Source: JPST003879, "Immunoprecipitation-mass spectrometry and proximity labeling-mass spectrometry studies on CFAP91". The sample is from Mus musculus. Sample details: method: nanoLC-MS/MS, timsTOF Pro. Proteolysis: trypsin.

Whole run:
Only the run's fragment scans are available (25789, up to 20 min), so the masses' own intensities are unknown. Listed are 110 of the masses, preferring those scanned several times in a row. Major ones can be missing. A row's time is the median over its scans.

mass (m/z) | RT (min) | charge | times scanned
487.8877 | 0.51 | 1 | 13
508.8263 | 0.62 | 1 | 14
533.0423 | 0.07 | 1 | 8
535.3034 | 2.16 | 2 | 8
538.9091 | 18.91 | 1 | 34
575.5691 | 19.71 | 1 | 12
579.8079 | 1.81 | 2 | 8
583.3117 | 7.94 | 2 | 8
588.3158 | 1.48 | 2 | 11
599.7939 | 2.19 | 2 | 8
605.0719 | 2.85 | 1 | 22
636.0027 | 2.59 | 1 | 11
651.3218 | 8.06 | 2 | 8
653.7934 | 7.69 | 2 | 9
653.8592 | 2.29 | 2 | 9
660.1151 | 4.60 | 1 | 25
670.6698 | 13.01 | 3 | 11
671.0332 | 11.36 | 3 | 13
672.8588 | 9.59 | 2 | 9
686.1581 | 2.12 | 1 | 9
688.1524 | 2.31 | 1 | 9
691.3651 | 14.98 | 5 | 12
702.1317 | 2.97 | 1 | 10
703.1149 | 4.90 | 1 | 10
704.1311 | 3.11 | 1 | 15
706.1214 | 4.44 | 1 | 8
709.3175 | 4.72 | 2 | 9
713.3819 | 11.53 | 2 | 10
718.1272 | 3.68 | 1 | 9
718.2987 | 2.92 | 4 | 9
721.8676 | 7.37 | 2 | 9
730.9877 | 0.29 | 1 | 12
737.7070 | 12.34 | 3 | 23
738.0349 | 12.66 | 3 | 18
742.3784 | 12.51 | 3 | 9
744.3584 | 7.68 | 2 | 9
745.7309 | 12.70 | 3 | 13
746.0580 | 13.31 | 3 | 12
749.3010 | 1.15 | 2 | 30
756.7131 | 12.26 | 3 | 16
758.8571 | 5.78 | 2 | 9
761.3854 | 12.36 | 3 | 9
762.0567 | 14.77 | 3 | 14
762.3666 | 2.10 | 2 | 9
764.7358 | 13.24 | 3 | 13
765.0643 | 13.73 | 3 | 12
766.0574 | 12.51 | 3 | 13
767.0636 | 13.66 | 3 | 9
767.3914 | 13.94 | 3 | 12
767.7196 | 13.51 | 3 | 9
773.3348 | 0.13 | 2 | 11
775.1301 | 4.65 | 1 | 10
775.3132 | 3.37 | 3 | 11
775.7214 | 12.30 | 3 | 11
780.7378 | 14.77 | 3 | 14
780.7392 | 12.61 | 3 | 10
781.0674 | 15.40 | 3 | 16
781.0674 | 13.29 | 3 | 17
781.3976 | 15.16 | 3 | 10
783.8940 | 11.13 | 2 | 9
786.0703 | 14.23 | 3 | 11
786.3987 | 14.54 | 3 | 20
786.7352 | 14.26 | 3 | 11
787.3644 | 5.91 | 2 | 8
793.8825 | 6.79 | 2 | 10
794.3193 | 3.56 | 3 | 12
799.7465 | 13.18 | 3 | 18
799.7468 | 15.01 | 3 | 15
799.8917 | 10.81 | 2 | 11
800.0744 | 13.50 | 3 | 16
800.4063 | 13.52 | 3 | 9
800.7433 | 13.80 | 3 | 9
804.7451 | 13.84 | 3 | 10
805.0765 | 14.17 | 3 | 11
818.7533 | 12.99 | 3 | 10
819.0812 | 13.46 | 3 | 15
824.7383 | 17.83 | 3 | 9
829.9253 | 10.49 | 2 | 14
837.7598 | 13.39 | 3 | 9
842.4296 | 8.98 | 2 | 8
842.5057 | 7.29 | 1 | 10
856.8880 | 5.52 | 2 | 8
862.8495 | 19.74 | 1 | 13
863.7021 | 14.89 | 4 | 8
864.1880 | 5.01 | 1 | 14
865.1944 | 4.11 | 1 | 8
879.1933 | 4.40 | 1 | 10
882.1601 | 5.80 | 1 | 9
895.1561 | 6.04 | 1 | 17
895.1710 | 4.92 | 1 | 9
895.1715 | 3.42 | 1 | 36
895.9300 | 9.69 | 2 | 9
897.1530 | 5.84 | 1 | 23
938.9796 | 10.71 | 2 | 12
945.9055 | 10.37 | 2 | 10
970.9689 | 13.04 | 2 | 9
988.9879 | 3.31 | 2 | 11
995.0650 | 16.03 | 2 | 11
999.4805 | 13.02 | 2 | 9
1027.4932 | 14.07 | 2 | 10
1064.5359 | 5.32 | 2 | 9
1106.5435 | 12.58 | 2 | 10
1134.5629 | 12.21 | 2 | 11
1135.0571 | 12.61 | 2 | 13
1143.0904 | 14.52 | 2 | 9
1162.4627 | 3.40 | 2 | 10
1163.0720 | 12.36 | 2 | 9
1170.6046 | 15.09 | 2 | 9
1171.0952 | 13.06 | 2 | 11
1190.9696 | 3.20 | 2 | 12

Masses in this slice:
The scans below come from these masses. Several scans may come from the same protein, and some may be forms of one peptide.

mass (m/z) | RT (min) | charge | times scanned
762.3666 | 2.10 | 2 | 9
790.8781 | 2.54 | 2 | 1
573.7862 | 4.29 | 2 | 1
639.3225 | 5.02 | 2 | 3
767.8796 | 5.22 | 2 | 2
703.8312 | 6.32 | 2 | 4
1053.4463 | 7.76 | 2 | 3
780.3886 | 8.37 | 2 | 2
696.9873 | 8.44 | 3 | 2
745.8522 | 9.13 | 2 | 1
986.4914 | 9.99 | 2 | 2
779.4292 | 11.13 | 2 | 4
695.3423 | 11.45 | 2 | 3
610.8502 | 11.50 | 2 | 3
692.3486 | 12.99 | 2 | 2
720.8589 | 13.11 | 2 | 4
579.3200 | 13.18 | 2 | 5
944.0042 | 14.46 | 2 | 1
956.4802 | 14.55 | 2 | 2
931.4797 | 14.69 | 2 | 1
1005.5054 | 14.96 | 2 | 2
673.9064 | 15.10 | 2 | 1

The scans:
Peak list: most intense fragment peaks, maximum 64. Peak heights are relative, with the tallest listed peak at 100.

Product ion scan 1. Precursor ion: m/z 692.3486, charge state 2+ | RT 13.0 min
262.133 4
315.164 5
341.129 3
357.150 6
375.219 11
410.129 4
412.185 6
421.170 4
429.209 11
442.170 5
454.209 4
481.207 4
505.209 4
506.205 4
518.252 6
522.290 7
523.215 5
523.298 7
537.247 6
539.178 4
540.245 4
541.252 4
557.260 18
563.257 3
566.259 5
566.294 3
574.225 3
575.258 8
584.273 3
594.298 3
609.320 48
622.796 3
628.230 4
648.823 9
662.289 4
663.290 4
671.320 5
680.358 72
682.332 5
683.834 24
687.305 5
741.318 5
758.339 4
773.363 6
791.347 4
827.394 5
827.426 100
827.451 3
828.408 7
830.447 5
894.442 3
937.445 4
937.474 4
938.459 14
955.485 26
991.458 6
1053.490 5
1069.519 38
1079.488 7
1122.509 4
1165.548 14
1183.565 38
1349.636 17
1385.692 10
Interpretation: SLNNQFASFIDK (confidence 99%)
Source protein: Keratin, type II cytoskeletal 1 (KRT1, P04264, Homo sapiens) (or a close relative), a common contaminant
Fragment annotation: y2 = 262.133, b3 = 315.164, int(NNQ) = 357.150, y3 = 375.219, b4-NH3 = 412.185, b4 = 429.209, y4 = 522.290, b5-NH3 = 540.245, b5 = 557.260, y5 = 609.320, y11++ = 648.823, y6 = 680.358, parent-NH3++ = 683.834, b6-NH3 = 687.305, b7-NH3 = 758.339, y7 = 827.426, y8-H2O = 937.474, y8-NH3 = 938.459, y8 = 955.485, b9-H2O = 991.458, y9 = 1069.519, y10-H2O = 1165.548, y10 = 1183.565

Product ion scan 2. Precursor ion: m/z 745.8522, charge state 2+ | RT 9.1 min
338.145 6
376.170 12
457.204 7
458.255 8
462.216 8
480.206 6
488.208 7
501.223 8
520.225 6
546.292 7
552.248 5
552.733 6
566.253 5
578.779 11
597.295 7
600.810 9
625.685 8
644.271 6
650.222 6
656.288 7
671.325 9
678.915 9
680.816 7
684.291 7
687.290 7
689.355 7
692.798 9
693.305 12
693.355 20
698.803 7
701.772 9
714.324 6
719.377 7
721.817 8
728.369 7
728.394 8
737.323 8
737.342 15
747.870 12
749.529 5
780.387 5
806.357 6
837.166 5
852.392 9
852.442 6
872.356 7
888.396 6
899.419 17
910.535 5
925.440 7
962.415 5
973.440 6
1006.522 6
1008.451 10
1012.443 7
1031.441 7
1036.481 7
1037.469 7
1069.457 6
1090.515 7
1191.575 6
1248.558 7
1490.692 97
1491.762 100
Interpretation: HAEVEFTTDWQK (confidence 35%)
Source protein: CCA tRNA nucleotidyltransferase 1, mitochondrial (Trnt1, Q8K1J6), if the peptide is right
Fragment annotation: b3 = 338.145, b5 = 566.253, parent-NH3++ = 737.342, y7 = 925.440, b9-H2O = 1012.443, y8-H2O = 1036.481, y8-NH3 = 1037.469, parent = 1490.692

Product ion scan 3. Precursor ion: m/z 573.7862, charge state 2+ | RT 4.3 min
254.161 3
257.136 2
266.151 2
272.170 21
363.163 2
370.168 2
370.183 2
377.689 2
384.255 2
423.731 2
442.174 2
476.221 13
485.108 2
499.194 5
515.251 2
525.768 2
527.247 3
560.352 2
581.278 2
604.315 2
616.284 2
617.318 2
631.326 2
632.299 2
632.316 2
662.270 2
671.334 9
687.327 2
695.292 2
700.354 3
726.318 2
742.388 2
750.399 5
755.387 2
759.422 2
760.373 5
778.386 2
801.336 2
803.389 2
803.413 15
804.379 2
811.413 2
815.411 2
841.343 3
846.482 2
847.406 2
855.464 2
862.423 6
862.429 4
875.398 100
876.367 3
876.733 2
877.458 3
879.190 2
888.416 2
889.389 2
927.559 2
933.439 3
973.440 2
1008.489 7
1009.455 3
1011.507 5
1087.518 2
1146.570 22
Interpretation: (cam)-RFDGVQDPR (confidence 70%); RFD(cam)GVQDPR (confidence 5%)
Same sequence; the site is what is uncertain.
Source protein: Membrane-associated progesterone receptor component 1 (Pgrmc1, O55022), if the peptide is right
Fragment annotation (first sequence): y2-H2O = 254.161, y2 = 272.170, y3-NH3 = 370.168, b3 = 476.221, y4 = 515.251, a5 = 604.315, b5 = 632.316, y6 = 671.334, b6 = 760.373, a7 = 847.406, b7 = 875.398, y8 = 933.439

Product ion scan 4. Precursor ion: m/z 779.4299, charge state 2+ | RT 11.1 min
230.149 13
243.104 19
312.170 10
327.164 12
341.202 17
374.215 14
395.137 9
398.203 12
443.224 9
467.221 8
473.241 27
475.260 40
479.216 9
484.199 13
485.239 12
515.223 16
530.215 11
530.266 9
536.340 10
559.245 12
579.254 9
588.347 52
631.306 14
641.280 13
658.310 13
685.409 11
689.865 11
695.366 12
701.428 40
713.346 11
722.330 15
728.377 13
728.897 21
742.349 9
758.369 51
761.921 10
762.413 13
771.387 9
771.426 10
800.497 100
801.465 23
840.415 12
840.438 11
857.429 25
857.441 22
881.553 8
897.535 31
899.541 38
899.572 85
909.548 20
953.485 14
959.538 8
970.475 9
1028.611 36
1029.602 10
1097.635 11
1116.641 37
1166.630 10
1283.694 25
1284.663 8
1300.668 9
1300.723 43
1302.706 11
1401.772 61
Interpretation: (cam)-VTANSEVVIITAGAR (confidence 85%)
Source protein: L-lactate dehydrogenase (Ldhal6b, Q8BVP2)
Fragment annotation: a2 = 230.149, y4 = 374.215, b4 = 443.224, y5 = 475.260, b5 = 530.266, y6 = 588.347, b6-H2O = 641.280, y7 = 701.428, b7 = 758.369, y8 = 800.497, b8-NH3 = 840.415, b8 = 857.441, y9-H2O = 881.553, y9 = 899.572, b9-NH3 = 953.485, y10 = 1028.611, y11-H2O = 1097.635, b11-H2O = 1166.630, y13-NH3 = 1283.694, y13 = 1300.723, y14 = 1401.772

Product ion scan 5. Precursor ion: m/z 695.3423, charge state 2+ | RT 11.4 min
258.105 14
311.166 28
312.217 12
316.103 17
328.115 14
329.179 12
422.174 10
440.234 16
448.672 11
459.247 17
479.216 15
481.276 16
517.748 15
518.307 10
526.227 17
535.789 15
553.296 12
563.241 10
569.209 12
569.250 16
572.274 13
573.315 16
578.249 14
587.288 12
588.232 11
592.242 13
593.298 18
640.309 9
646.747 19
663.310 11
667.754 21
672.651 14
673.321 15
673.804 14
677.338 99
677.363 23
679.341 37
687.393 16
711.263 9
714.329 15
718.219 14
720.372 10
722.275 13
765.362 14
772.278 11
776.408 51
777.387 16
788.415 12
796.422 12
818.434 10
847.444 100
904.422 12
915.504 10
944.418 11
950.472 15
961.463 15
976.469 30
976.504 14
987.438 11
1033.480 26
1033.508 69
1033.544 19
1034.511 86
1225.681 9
Interpretation: EGGIGEAVC(cam)AAISR (confidence 90%)
Source protein: Transketolase-like protein 2 (Tktl2, Q9D4D4)
Fragment annotation: y6 = 677.338, y7 = 776.408, y8 = 847.444, b10 = 944.418, y10 = 1033.508, y10 iso1 = 1034.511

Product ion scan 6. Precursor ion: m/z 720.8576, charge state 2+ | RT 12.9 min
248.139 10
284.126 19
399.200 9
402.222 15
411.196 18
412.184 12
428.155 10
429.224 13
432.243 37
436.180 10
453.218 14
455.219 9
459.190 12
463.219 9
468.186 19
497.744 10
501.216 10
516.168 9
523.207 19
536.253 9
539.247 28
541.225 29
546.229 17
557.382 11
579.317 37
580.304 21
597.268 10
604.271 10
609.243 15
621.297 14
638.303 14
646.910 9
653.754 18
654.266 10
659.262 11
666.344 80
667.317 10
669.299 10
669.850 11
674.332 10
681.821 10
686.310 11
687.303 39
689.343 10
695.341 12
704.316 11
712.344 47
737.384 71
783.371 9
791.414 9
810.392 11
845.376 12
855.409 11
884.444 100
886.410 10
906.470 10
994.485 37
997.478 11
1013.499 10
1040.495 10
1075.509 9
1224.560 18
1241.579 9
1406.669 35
Interpretation: SLNNQFASFID(cam)K (confidence 35%)
Source protein: Keratin, type II cytoskeletal 1 (KRT1, P04264, Homo sapiens) (or a close relative), a common contaminant, if the peptide is right
Fragment annotation: b4-H2O = 411.196, b4-NH3 = 412.184, y3 = 432.243, y8-H2O++ = 497.744, b5-H2O = 539.247, y4 = 579.317, y5 = 666.344, b6-NH3 = 687.303, parent-NH3++ = 712.344, y6 = 737.384, b8-NH3 = 845.376, y7 = 884.444, y8-H2O = 994.485

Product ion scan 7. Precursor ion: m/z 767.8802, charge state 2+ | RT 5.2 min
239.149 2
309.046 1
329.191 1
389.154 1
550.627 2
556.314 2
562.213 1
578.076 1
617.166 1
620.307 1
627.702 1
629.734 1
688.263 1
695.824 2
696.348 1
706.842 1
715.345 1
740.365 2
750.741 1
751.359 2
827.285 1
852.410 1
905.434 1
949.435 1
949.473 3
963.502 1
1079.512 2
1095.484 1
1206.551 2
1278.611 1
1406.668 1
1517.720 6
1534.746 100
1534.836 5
Interpretation: KQAEETYENIPGR (confidence 90%)
Source protein: Importin-5 (Ipo5, Q8BKC5)
Fragment annotation: b2-H2O = 239.149, y3 = 329.191, y5 = 556.314, y8 = 949.473, b10 = 1206.551, y11 = 1278.611, y12 = 1406.668, parent = 1534.746

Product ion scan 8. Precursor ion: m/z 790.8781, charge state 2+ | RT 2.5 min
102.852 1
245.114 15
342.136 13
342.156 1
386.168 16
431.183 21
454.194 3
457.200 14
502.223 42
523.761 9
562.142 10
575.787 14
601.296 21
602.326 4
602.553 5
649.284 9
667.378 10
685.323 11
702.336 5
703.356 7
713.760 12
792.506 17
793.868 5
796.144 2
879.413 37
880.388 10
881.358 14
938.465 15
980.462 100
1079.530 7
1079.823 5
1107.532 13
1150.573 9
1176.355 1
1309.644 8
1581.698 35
Interpretation: (cam)-SQSAAVTPSSSTSSAR (confidence 40%)
Source protein: Proteasomal ubiquitin receptor ADRM1 (Adrm1, Q9JKV1), if the peptide is right
Fragment annotation: b3-H2O = 342.136, b4 = 431.183, b5 = 502.223, y12++ = 575.787, b6 = 601.296, b7-NH3 = 685.323, b7 = 702.336, y9 = 879.413, y10 = 980.462, y11 = 1079.530, y12 = 1150.573

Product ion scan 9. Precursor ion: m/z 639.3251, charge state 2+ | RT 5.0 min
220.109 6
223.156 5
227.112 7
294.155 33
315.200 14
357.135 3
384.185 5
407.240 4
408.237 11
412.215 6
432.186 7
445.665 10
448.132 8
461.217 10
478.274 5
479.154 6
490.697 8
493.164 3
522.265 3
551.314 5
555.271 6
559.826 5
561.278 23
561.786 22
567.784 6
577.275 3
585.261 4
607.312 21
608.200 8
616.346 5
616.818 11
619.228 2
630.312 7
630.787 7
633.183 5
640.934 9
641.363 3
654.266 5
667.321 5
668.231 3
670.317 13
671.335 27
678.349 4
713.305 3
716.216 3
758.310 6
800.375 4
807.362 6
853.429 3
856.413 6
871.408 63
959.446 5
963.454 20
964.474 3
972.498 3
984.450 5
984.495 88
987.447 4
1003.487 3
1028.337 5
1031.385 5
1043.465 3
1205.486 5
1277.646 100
Interpretation: (cam)-VHLAEPSGDPAK (confidence 75%)
Source protein: 14 kDa phosphohistidine phosphatase (Phpt1, Q9DAK9), if the peptide is right
Fragment annotation: b2 = 294.155, y3 = 315.200, b3 = 407.240, y4-H2O = 412.215, b4 = 478.274, y11++ = 561.278, b5 = 607.312, parent-H2O++ = 630.312, y7 = 671.335, y8 = 800.375, y9 = 871.408, b9 = 963.454, y10 = 984.495, parent = 1277.646

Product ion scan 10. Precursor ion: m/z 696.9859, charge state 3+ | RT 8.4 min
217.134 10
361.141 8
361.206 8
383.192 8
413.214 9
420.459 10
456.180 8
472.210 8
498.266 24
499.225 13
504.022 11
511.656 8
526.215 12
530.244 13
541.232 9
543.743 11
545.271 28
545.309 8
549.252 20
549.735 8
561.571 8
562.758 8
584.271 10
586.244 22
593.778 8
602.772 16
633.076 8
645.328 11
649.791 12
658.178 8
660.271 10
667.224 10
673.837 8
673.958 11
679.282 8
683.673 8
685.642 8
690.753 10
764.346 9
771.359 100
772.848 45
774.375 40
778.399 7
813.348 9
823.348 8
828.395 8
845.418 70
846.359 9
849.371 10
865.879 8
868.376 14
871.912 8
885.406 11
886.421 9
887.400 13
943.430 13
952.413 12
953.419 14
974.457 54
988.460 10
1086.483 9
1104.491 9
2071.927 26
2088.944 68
Interpretation: (cam)-KPFDPENTEEAEFHVDK (confidence 85%)
Source protein: Alpha-1-antitrypsin 1-2 (Serpina1b, P22599)
Fragment annotation: y3 = 361.206, b3-NH3 = 413.214, y4 = 498.266, int(FHVD) = 499.225, y9-NH3++ = 543.743, b4 = 545.271, b9-H2O++ = 549.252, b9-NH3++ = 549.735, int(PFDPE) = 586.244, y10-H2O++ = 593.778, y10++ = 602.772, y5 = 645.328, b11-NH3++ = 649.791, y13-NH3++ = 764.346, b6 = 771.359, y13++ = 772.848, y6 = 774.375, y7-NH3 = 828.395, y7 = 845.418, b7-NH3 = 868.376, b7 = 885.406, y16-H2O++ = 943.430, y16++ = 952.413, y8 = 974.457, y9-NH3 = 1086.483, parent = 2088.944

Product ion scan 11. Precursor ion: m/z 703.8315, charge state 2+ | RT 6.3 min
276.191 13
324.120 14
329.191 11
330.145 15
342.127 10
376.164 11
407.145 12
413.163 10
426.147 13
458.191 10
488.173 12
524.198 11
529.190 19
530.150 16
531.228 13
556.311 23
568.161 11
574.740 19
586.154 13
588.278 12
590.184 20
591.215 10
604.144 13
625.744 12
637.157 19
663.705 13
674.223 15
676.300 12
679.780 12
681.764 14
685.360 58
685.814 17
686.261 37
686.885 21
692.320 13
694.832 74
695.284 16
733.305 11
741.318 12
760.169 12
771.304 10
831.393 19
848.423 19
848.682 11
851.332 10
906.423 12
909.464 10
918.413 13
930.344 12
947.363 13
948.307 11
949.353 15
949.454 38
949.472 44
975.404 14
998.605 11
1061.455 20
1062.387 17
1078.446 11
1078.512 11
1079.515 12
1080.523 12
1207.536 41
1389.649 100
Against scan 7, the neutral mass is about 128.10 Da lighter. The peaks in common include scan 7's y3, y5 and y8.
Interpretation: QAEETYENIPGR (confidence 99%)
Source protein: Importin-5 (Ipo5, Q8BKC5)
Fragment annotation: y3 = 329.191, b4 = 458.191, y5 = 556.311, y6 = 685.360, parent-H2O++ = 694.832, y7-NH3 = 831.393, y7 = 848.423, b7 = 851.332, b8-H2O = 947.363, y8 = 949.472, b9-NH3 = 1061.455, y9 = 1078.512, y9 iso1 = 1079.515, y9 iso2 = 1080.523, y10 = 1207.536

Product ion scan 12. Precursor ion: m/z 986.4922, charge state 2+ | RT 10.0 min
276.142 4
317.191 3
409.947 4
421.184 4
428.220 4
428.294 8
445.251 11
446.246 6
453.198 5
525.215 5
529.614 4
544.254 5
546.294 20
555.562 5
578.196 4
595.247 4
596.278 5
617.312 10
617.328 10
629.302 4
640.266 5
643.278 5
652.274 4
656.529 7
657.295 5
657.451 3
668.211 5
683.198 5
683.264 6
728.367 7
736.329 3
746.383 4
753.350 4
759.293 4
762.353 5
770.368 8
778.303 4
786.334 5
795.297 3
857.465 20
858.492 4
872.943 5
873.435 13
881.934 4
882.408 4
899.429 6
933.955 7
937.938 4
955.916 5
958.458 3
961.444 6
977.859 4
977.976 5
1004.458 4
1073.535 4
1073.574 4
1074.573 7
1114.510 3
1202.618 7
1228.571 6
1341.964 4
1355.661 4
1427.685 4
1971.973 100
Interpretation: (cam)-GINSNNLESQLQATQAAR (confidence 65%)
Source protein: Importin subunit alpha-1 (Kpna2, P52293), if the peptide is right
Fragment annotation: y3 = 317.191, y4-NH3 = 428.220, y4 = 445.251, y5 = 546.294, y6 = 617.328, a6 = 629.302, b6-NH3 = 640.266, b6 = 657.295, y7-NH3 = 728.367, b7-NH3 = 753.350, b7 = 770.368, y8 = 858.492, y16++ = 872.943, b8-NH3 = 882.408, b8 = 899.429, parent-NH3++ = 977.976, y10 = 1073.574, b10 = 1114.510, y11 = 1202.618, b12 = 1355.661, parent = 1971.973

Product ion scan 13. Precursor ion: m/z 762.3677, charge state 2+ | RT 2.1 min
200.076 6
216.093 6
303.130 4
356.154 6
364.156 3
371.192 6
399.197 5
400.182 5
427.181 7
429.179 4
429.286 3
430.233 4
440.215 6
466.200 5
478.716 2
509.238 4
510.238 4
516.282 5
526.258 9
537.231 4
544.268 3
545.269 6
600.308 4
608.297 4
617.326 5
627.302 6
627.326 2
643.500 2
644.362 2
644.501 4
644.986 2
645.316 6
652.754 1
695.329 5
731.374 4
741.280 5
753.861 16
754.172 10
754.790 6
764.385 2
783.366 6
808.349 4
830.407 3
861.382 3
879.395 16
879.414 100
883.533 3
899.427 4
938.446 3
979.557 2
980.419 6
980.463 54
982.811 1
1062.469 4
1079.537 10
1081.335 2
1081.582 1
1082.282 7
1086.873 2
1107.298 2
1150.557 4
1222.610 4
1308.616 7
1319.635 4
Interpretation: SQSAAVTPSSSTSSAR (confidence 99%)
Source protein: Proteasomal ubiquitin receptor ADRM1 (Adrm1, Q9JKV1)
Fragment annotation: b3 = 303.130, b4-H2O = 356.154, y9++ = 440.215, b6-H2O = 526.258, b6 = 544.268, y6 = 608.297, a7 = 617.326, b7-H2O = 627.302, b7 = 645.316, y7 = 695.329, parent-NH3++ = 753.861, y9 = 879.414, b10-NH3 = 899.427, y10 = 980.463, y11 = 1079.537, y12 = 1150.557, y14 = 1308.616

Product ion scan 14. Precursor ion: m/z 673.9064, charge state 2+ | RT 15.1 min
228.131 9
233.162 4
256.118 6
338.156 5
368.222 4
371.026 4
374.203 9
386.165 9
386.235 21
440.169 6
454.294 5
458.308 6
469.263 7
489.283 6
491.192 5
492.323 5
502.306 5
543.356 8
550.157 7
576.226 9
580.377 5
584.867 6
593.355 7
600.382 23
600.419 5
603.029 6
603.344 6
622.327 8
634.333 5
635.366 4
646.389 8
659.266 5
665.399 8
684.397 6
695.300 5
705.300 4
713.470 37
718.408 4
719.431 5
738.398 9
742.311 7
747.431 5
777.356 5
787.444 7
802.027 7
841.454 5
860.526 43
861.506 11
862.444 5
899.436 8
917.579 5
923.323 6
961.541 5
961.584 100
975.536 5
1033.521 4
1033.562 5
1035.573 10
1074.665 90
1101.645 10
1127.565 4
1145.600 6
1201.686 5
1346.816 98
Interpretation: (cam)-SKITFLLQAIR (confidence 55%); SK(cam)ITFLLQAIR (confidence 10%)
Same sequence; the site is what is uncertain.
Source protein: Importin-5 (Ipo5, Q8BKC5), if the peptide is right
Fragment annotation (first sequence): b3-H2O = 368.222, b3 = 386.235, y5 = 600.382, parent-NH3++ = 665.399, y6 = 713.470, b6 = 747.431, b7 = 860.526, y8 = 961.584, y9 = 1074.665, parent = 1346.816

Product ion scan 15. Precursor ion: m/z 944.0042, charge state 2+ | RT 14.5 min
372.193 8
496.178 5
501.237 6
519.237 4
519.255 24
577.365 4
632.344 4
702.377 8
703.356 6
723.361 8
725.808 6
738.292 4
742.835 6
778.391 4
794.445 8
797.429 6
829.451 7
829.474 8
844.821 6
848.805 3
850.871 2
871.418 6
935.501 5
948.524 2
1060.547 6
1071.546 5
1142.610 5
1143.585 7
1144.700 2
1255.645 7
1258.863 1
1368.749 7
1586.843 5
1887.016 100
Interpretation: (cam)-ATAAFILANEHNVALFK (confidence 75%)
Source protein: Importin-5 (Ipo5, Q8BKC5), if the peptide is right
Fragment annotation: b4 = 372.193, b5-H2O = 501.237, b5 = 519.255, y5 = 577.365, b6 = 632.344, b15++ = 797.429, y15++ = 829.451, parent-NH3++ = 935.501, y9 = 1071.546, y10 = 1142.610, y12 = 1368.749, y14 = 1586.843, parent = 1887.016

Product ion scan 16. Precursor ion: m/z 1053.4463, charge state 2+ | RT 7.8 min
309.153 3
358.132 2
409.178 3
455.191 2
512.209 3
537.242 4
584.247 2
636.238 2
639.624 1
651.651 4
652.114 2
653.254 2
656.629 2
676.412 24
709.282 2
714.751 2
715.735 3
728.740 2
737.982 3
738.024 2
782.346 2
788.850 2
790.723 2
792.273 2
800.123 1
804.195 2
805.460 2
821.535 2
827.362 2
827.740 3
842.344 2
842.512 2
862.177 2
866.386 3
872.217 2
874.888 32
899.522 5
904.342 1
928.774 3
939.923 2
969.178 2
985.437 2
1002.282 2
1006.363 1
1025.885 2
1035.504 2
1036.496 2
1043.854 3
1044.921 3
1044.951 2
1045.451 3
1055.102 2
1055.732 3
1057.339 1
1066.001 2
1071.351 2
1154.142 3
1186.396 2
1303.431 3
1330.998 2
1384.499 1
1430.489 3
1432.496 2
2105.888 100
Interpretation: (cam)-GDQPGASGDNDDDEPPPLPR (confidence 35%)
Source protein: Membrane-associated progesterone receptor component 1 (Pgrmc1, O55022), if the peptide is right
Fragment annotation: b3 = 358.132, b4 = 455.191, b5 = 512.209, b7-NH3 = 653.254, y6 = 676.412, b8-H2O = 709.282, y15-H2O++ = 788.850, y7 = 805.460, b9 = 842.344, y17-NH3++ = 866.386, y17++ = 874.888, y9 = 1035.504, parent-NH3++ = 1044.951, parent-NH3++ iso1 = 1045.451, b14 = 1430.489, parent = 2105.888

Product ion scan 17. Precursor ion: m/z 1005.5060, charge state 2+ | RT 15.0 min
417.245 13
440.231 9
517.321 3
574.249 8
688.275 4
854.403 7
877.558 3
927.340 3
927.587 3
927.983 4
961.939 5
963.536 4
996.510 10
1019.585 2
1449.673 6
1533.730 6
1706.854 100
Interpretation: TMAKALHWLHELQM(ox)ER (confidence 15%); TM(ox)AKALHWLHELQMER (confidence 15%)
Same sequence; the site is what is uncertain.
Source protein: EF-hand domain-containing family member B (Efhb, Q8CDU5), if the peptide is right
Fragment annotation (first sequence): parent-H2O++ = 996.510, b14 = 1706.854

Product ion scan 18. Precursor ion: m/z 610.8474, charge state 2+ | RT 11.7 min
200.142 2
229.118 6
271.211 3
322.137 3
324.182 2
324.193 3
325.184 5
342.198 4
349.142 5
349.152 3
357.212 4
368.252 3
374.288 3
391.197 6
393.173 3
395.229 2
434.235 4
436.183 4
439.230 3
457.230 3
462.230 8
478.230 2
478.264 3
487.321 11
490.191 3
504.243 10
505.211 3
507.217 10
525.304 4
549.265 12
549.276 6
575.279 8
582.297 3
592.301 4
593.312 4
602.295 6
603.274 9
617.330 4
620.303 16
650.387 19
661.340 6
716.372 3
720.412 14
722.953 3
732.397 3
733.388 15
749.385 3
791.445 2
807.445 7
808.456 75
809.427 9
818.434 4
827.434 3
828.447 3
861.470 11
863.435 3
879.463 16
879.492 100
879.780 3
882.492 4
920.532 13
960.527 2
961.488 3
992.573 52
Interpretation: EVIASAYNIIK (confidence 99%)
Source protein: L-lactate dehydrogenase (Ldhal6b, Q8BVP2)
Fragment annotation: b2 = 229.118, int(SAY) = 322.137, b3-H2O = 324.193, b3 = 342.198, int(AYN) = 349.152, int(YNI) = 391.197, int(ASAY) = 393.173, b4-H2O = 395.229, int(SAYN) = 436.183, int(AYNI) = 462.230, y4 = 487.321, y5 = 650.387, y7 = 808.456, y8-H2O = 861.470, y8 = 879.492, b9 = 961.488, y9 = 992.573

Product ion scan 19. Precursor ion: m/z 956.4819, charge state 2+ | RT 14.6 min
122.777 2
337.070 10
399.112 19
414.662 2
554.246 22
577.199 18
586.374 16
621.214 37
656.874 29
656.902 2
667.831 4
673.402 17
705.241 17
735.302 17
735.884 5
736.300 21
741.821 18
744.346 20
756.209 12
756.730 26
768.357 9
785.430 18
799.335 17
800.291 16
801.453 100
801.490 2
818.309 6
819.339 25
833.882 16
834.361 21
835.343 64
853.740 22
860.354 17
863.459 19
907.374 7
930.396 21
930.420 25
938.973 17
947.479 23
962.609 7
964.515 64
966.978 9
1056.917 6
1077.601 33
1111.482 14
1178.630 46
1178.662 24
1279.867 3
Interpretation: (cam)-FEDGDLTLYQSNAILR (confidence 40%)
Source protein: Glutathione S-transferase P 1 (Gstp1, P19157) (or a close relative), if the peptide is right
Fragment annotation: y5 = 586.374, b5 = 621.214, y6 = 673.402, y7 = 801.453, b7 = 835.343, b8-H2O = 930.420, parent-H2O++ = 947.479, y8 = 964.515, y9 = 1077.601, b9 = 1111.482, y10 = 1178.662

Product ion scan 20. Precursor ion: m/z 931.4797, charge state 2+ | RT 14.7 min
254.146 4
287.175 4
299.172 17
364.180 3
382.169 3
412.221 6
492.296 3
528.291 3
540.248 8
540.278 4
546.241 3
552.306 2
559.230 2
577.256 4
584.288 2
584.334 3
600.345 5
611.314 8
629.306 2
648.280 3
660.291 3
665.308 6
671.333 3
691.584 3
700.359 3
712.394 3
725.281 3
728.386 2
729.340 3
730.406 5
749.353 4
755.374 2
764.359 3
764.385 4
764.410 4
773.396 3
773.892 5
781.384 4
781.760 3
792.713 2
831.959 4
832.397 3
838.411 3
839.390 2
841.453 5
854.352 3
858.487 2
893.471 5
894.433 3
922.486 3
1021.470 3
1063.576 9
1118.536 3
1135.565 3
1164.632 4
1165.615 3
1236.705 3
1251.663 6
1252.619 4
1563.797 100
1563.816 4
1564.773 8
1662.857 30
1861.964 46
Interpretation: (cam)-AAVPSGASTGIYEALELR (confidence 40%)
Source protein: Alpha-enolase (Eno1, P17182) (or a close relative), if the peptide is right
Fragment annotation: b3 = 299.172, b6 = 540.278, y5-NH3 = 584.334, b7 = 611.314, y6-H2O = 712.394, y6 = 730.406, y15-H2O++ = 773.396, y15-NH3++ = 773.892, b9-H2O = 781.384, b10-H2O = 838.411, y7 = 893.471, parent-H2O++ = 922.486, y9 = 1063.576, y10 = 1164.632, y11 = 1251.663, y15 = 1563.797, y16 = 1662.857, parent = 1861.964

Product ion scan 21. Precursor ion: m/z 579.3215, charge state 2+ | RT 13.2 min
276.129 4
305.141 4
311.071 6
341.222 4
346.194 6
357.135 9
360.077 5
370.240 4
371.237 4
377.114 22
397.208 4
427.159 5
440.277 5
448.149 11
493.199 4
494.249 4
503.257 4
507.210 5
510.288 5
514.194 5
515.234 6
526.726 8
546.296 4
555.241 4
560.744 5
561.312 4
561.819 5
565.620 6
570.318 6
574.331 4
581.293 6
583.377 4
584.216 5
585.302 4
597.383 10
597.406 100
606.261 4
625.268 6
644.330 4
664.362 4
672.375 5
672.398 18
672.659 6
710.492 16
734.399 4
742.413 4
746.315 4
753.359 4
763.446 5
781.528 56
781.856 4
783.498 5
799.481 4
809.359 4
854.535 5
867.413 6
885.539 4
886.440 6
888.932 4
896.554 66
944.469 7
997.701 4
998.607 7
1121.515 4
Interpretation: C(cam)TDALPLLVR (confidence 75%)
Source protein: Importin-5 (Ipo5, Q8BKC5), if the peptide is right
Fragment annotation: b3 = 377.114, int(DALP) = 397.208, b4 = 448.149, parent-H2O++ = 570.318, y5 = 597.406, y6 = 710.492, b7-H2O = 753.359, y7 = 781.528, y8 = 896.554

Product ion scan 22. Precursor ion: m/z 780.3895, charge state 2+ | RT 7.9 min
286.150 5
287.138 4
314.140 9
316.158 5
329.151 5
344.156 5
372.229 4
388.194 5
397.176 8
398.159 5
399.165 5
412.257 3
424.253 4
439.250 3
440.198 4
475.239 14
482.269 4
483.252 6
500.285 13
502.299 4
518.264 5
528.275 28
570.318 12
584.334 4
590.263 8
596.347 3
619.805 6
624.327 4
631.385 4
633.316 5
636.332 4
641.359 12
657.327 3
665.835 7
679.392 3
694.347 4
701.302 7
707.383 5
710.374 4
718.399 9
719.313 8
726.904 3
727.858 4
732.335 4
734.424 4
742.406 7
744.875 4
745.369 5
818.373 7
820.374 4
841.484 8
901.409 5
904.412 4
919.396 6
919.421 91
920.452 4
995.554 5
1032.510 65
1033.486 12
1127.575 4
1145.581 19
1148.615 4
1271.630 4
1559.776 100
Interpretation: ATGGQIITVEDHYR (confidence 99%)
Source protein: Transketolase-like protein 2 (Tktl2, Q9D4D4)
Fragment annotation: b4 = 287.138, int(TGGQ) = 344.156, b5-H2O = 397.176, b5-NH3 = 398.159, int(GQII) = 412.257, y3 = 475.239, b6 = 528.275, y4 = 590.263, b7-NH3 = 624.327, b7 = 641.359, y11-NH3++ = 657.327, y11++ = 665.835, y12++ = 694.347, y5-H2O = 701.302, y5 = 719.313, b8 = 742.406, y13++ = 744.875, y6 = 818.373, b9 = 841.484, y7-H2O = 901.409, y7 = 919.421, y8 = 1032.510, y9-H2O = 1127.575, y9 = 1145.581, parent = 1559.776

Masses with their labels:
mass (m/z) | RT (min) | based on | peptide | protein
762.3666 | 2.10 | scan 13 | SQSAAVTPSSSTSSAR | Adrm1
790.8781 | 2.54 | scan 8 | (cam)-SQSAAVTPSSSTSSAR (only a guess) | Adrm1, if the peptide is right
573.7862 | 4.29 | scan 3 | (cam)-RFDGVQDPR (uncertain) | Pgrmc1, if the peptide is right
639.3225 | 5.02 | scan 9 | (cam)-VHLAEPSGDPAK (uncertain) | Phpt1, if the peptide is right
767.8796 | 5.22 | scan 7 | KQAEETYENIPGR | Ipo5
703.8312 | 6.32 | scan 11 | QAEETYENIPGR | Ipo5
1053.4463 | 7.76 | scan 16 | (cam)-GDQPGASGDNDDDEPPPLPR (only a guess) | Pgrmc1, if the peptide is right
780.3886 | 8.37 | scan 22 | ATGGQIITVEDHYR | Tktl2
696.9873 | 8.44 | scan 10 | (cam)-KPFDPENTEEAEFHVDK | Serpina1b
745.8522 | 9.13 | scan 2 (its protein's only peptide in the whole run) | HAEVEFTTDWQK (only a guess) | Trnt1, if the peptide is right (rests on one peptide)
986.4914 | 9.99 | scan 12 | (cam)-GINSNNLESQLQATQAAR (uncertain) | Kpna2, if the peptide is right
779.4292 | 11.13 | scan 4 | (cam)-VTANSEVVIITAGAR | Ldhal6b
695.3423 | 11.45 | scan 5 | EGGIGEAVC(cam)AAISR | Tktl2
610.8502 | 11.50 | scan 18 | EVIASAYNIIK | Ldhal6b
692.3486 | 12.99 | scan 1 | SLNNQFASFIDK | KRT1 of Homo sapiens (or a close relative), a contaminant
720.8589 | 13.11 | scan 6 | SLNNQFASFID(cam)K (only a guess) | KRT1 of Homo sapiens (or a close relative), a contaminant, if the peptide is right
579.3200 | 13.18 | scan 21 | C(cam)TDALPLLVR (uncertain) | Ipo5, if the peptide is right
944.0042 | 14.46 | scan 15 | (cam)-ATAAFILANEHNVALFK (uncertain) | Ipo5, if the peptide is right
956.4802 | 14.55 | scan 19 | (cam)-FEDGDLTLYQSNAILR (only a guess) | Gstp1 (or a close relative), if the peptide is right
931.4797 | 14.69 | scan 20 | (cam)-AAVPSGASTGIYEALELR (only a guess) | Eno1 (or a close relative), if the peptide is right
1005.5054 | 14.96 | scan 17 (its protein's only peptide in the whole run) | TMAKALHWLHELQM(ox)ER (only a guess) | Efhb, if the peptide is right (rests on one peptide)
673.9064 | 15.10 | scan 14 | (cam)-SKITFLLQAIR (uncertain) | Ipo5, if the peptide is right

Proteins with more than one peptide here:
- Scans 4 and 18: 2 peptides of L-lactate dehydrogenase (Ldhal6b, Q8BVP2). These scans cover residues 135-149 and 283-293 of its 382 residues.
- Scans 5 and 22: 2 peptides of Transketolase-like protein 2 (Tktl2, Q9D4D4). These scans cover residues 556-583 of its 627 residues.
- Scans 7 and 11: 2 peptides of Importin-5 (Ipo5, Q8BKC5). These scans cover residues 27-39 of its 1097 residues. Scans 14, 15 and 21 may belong here too.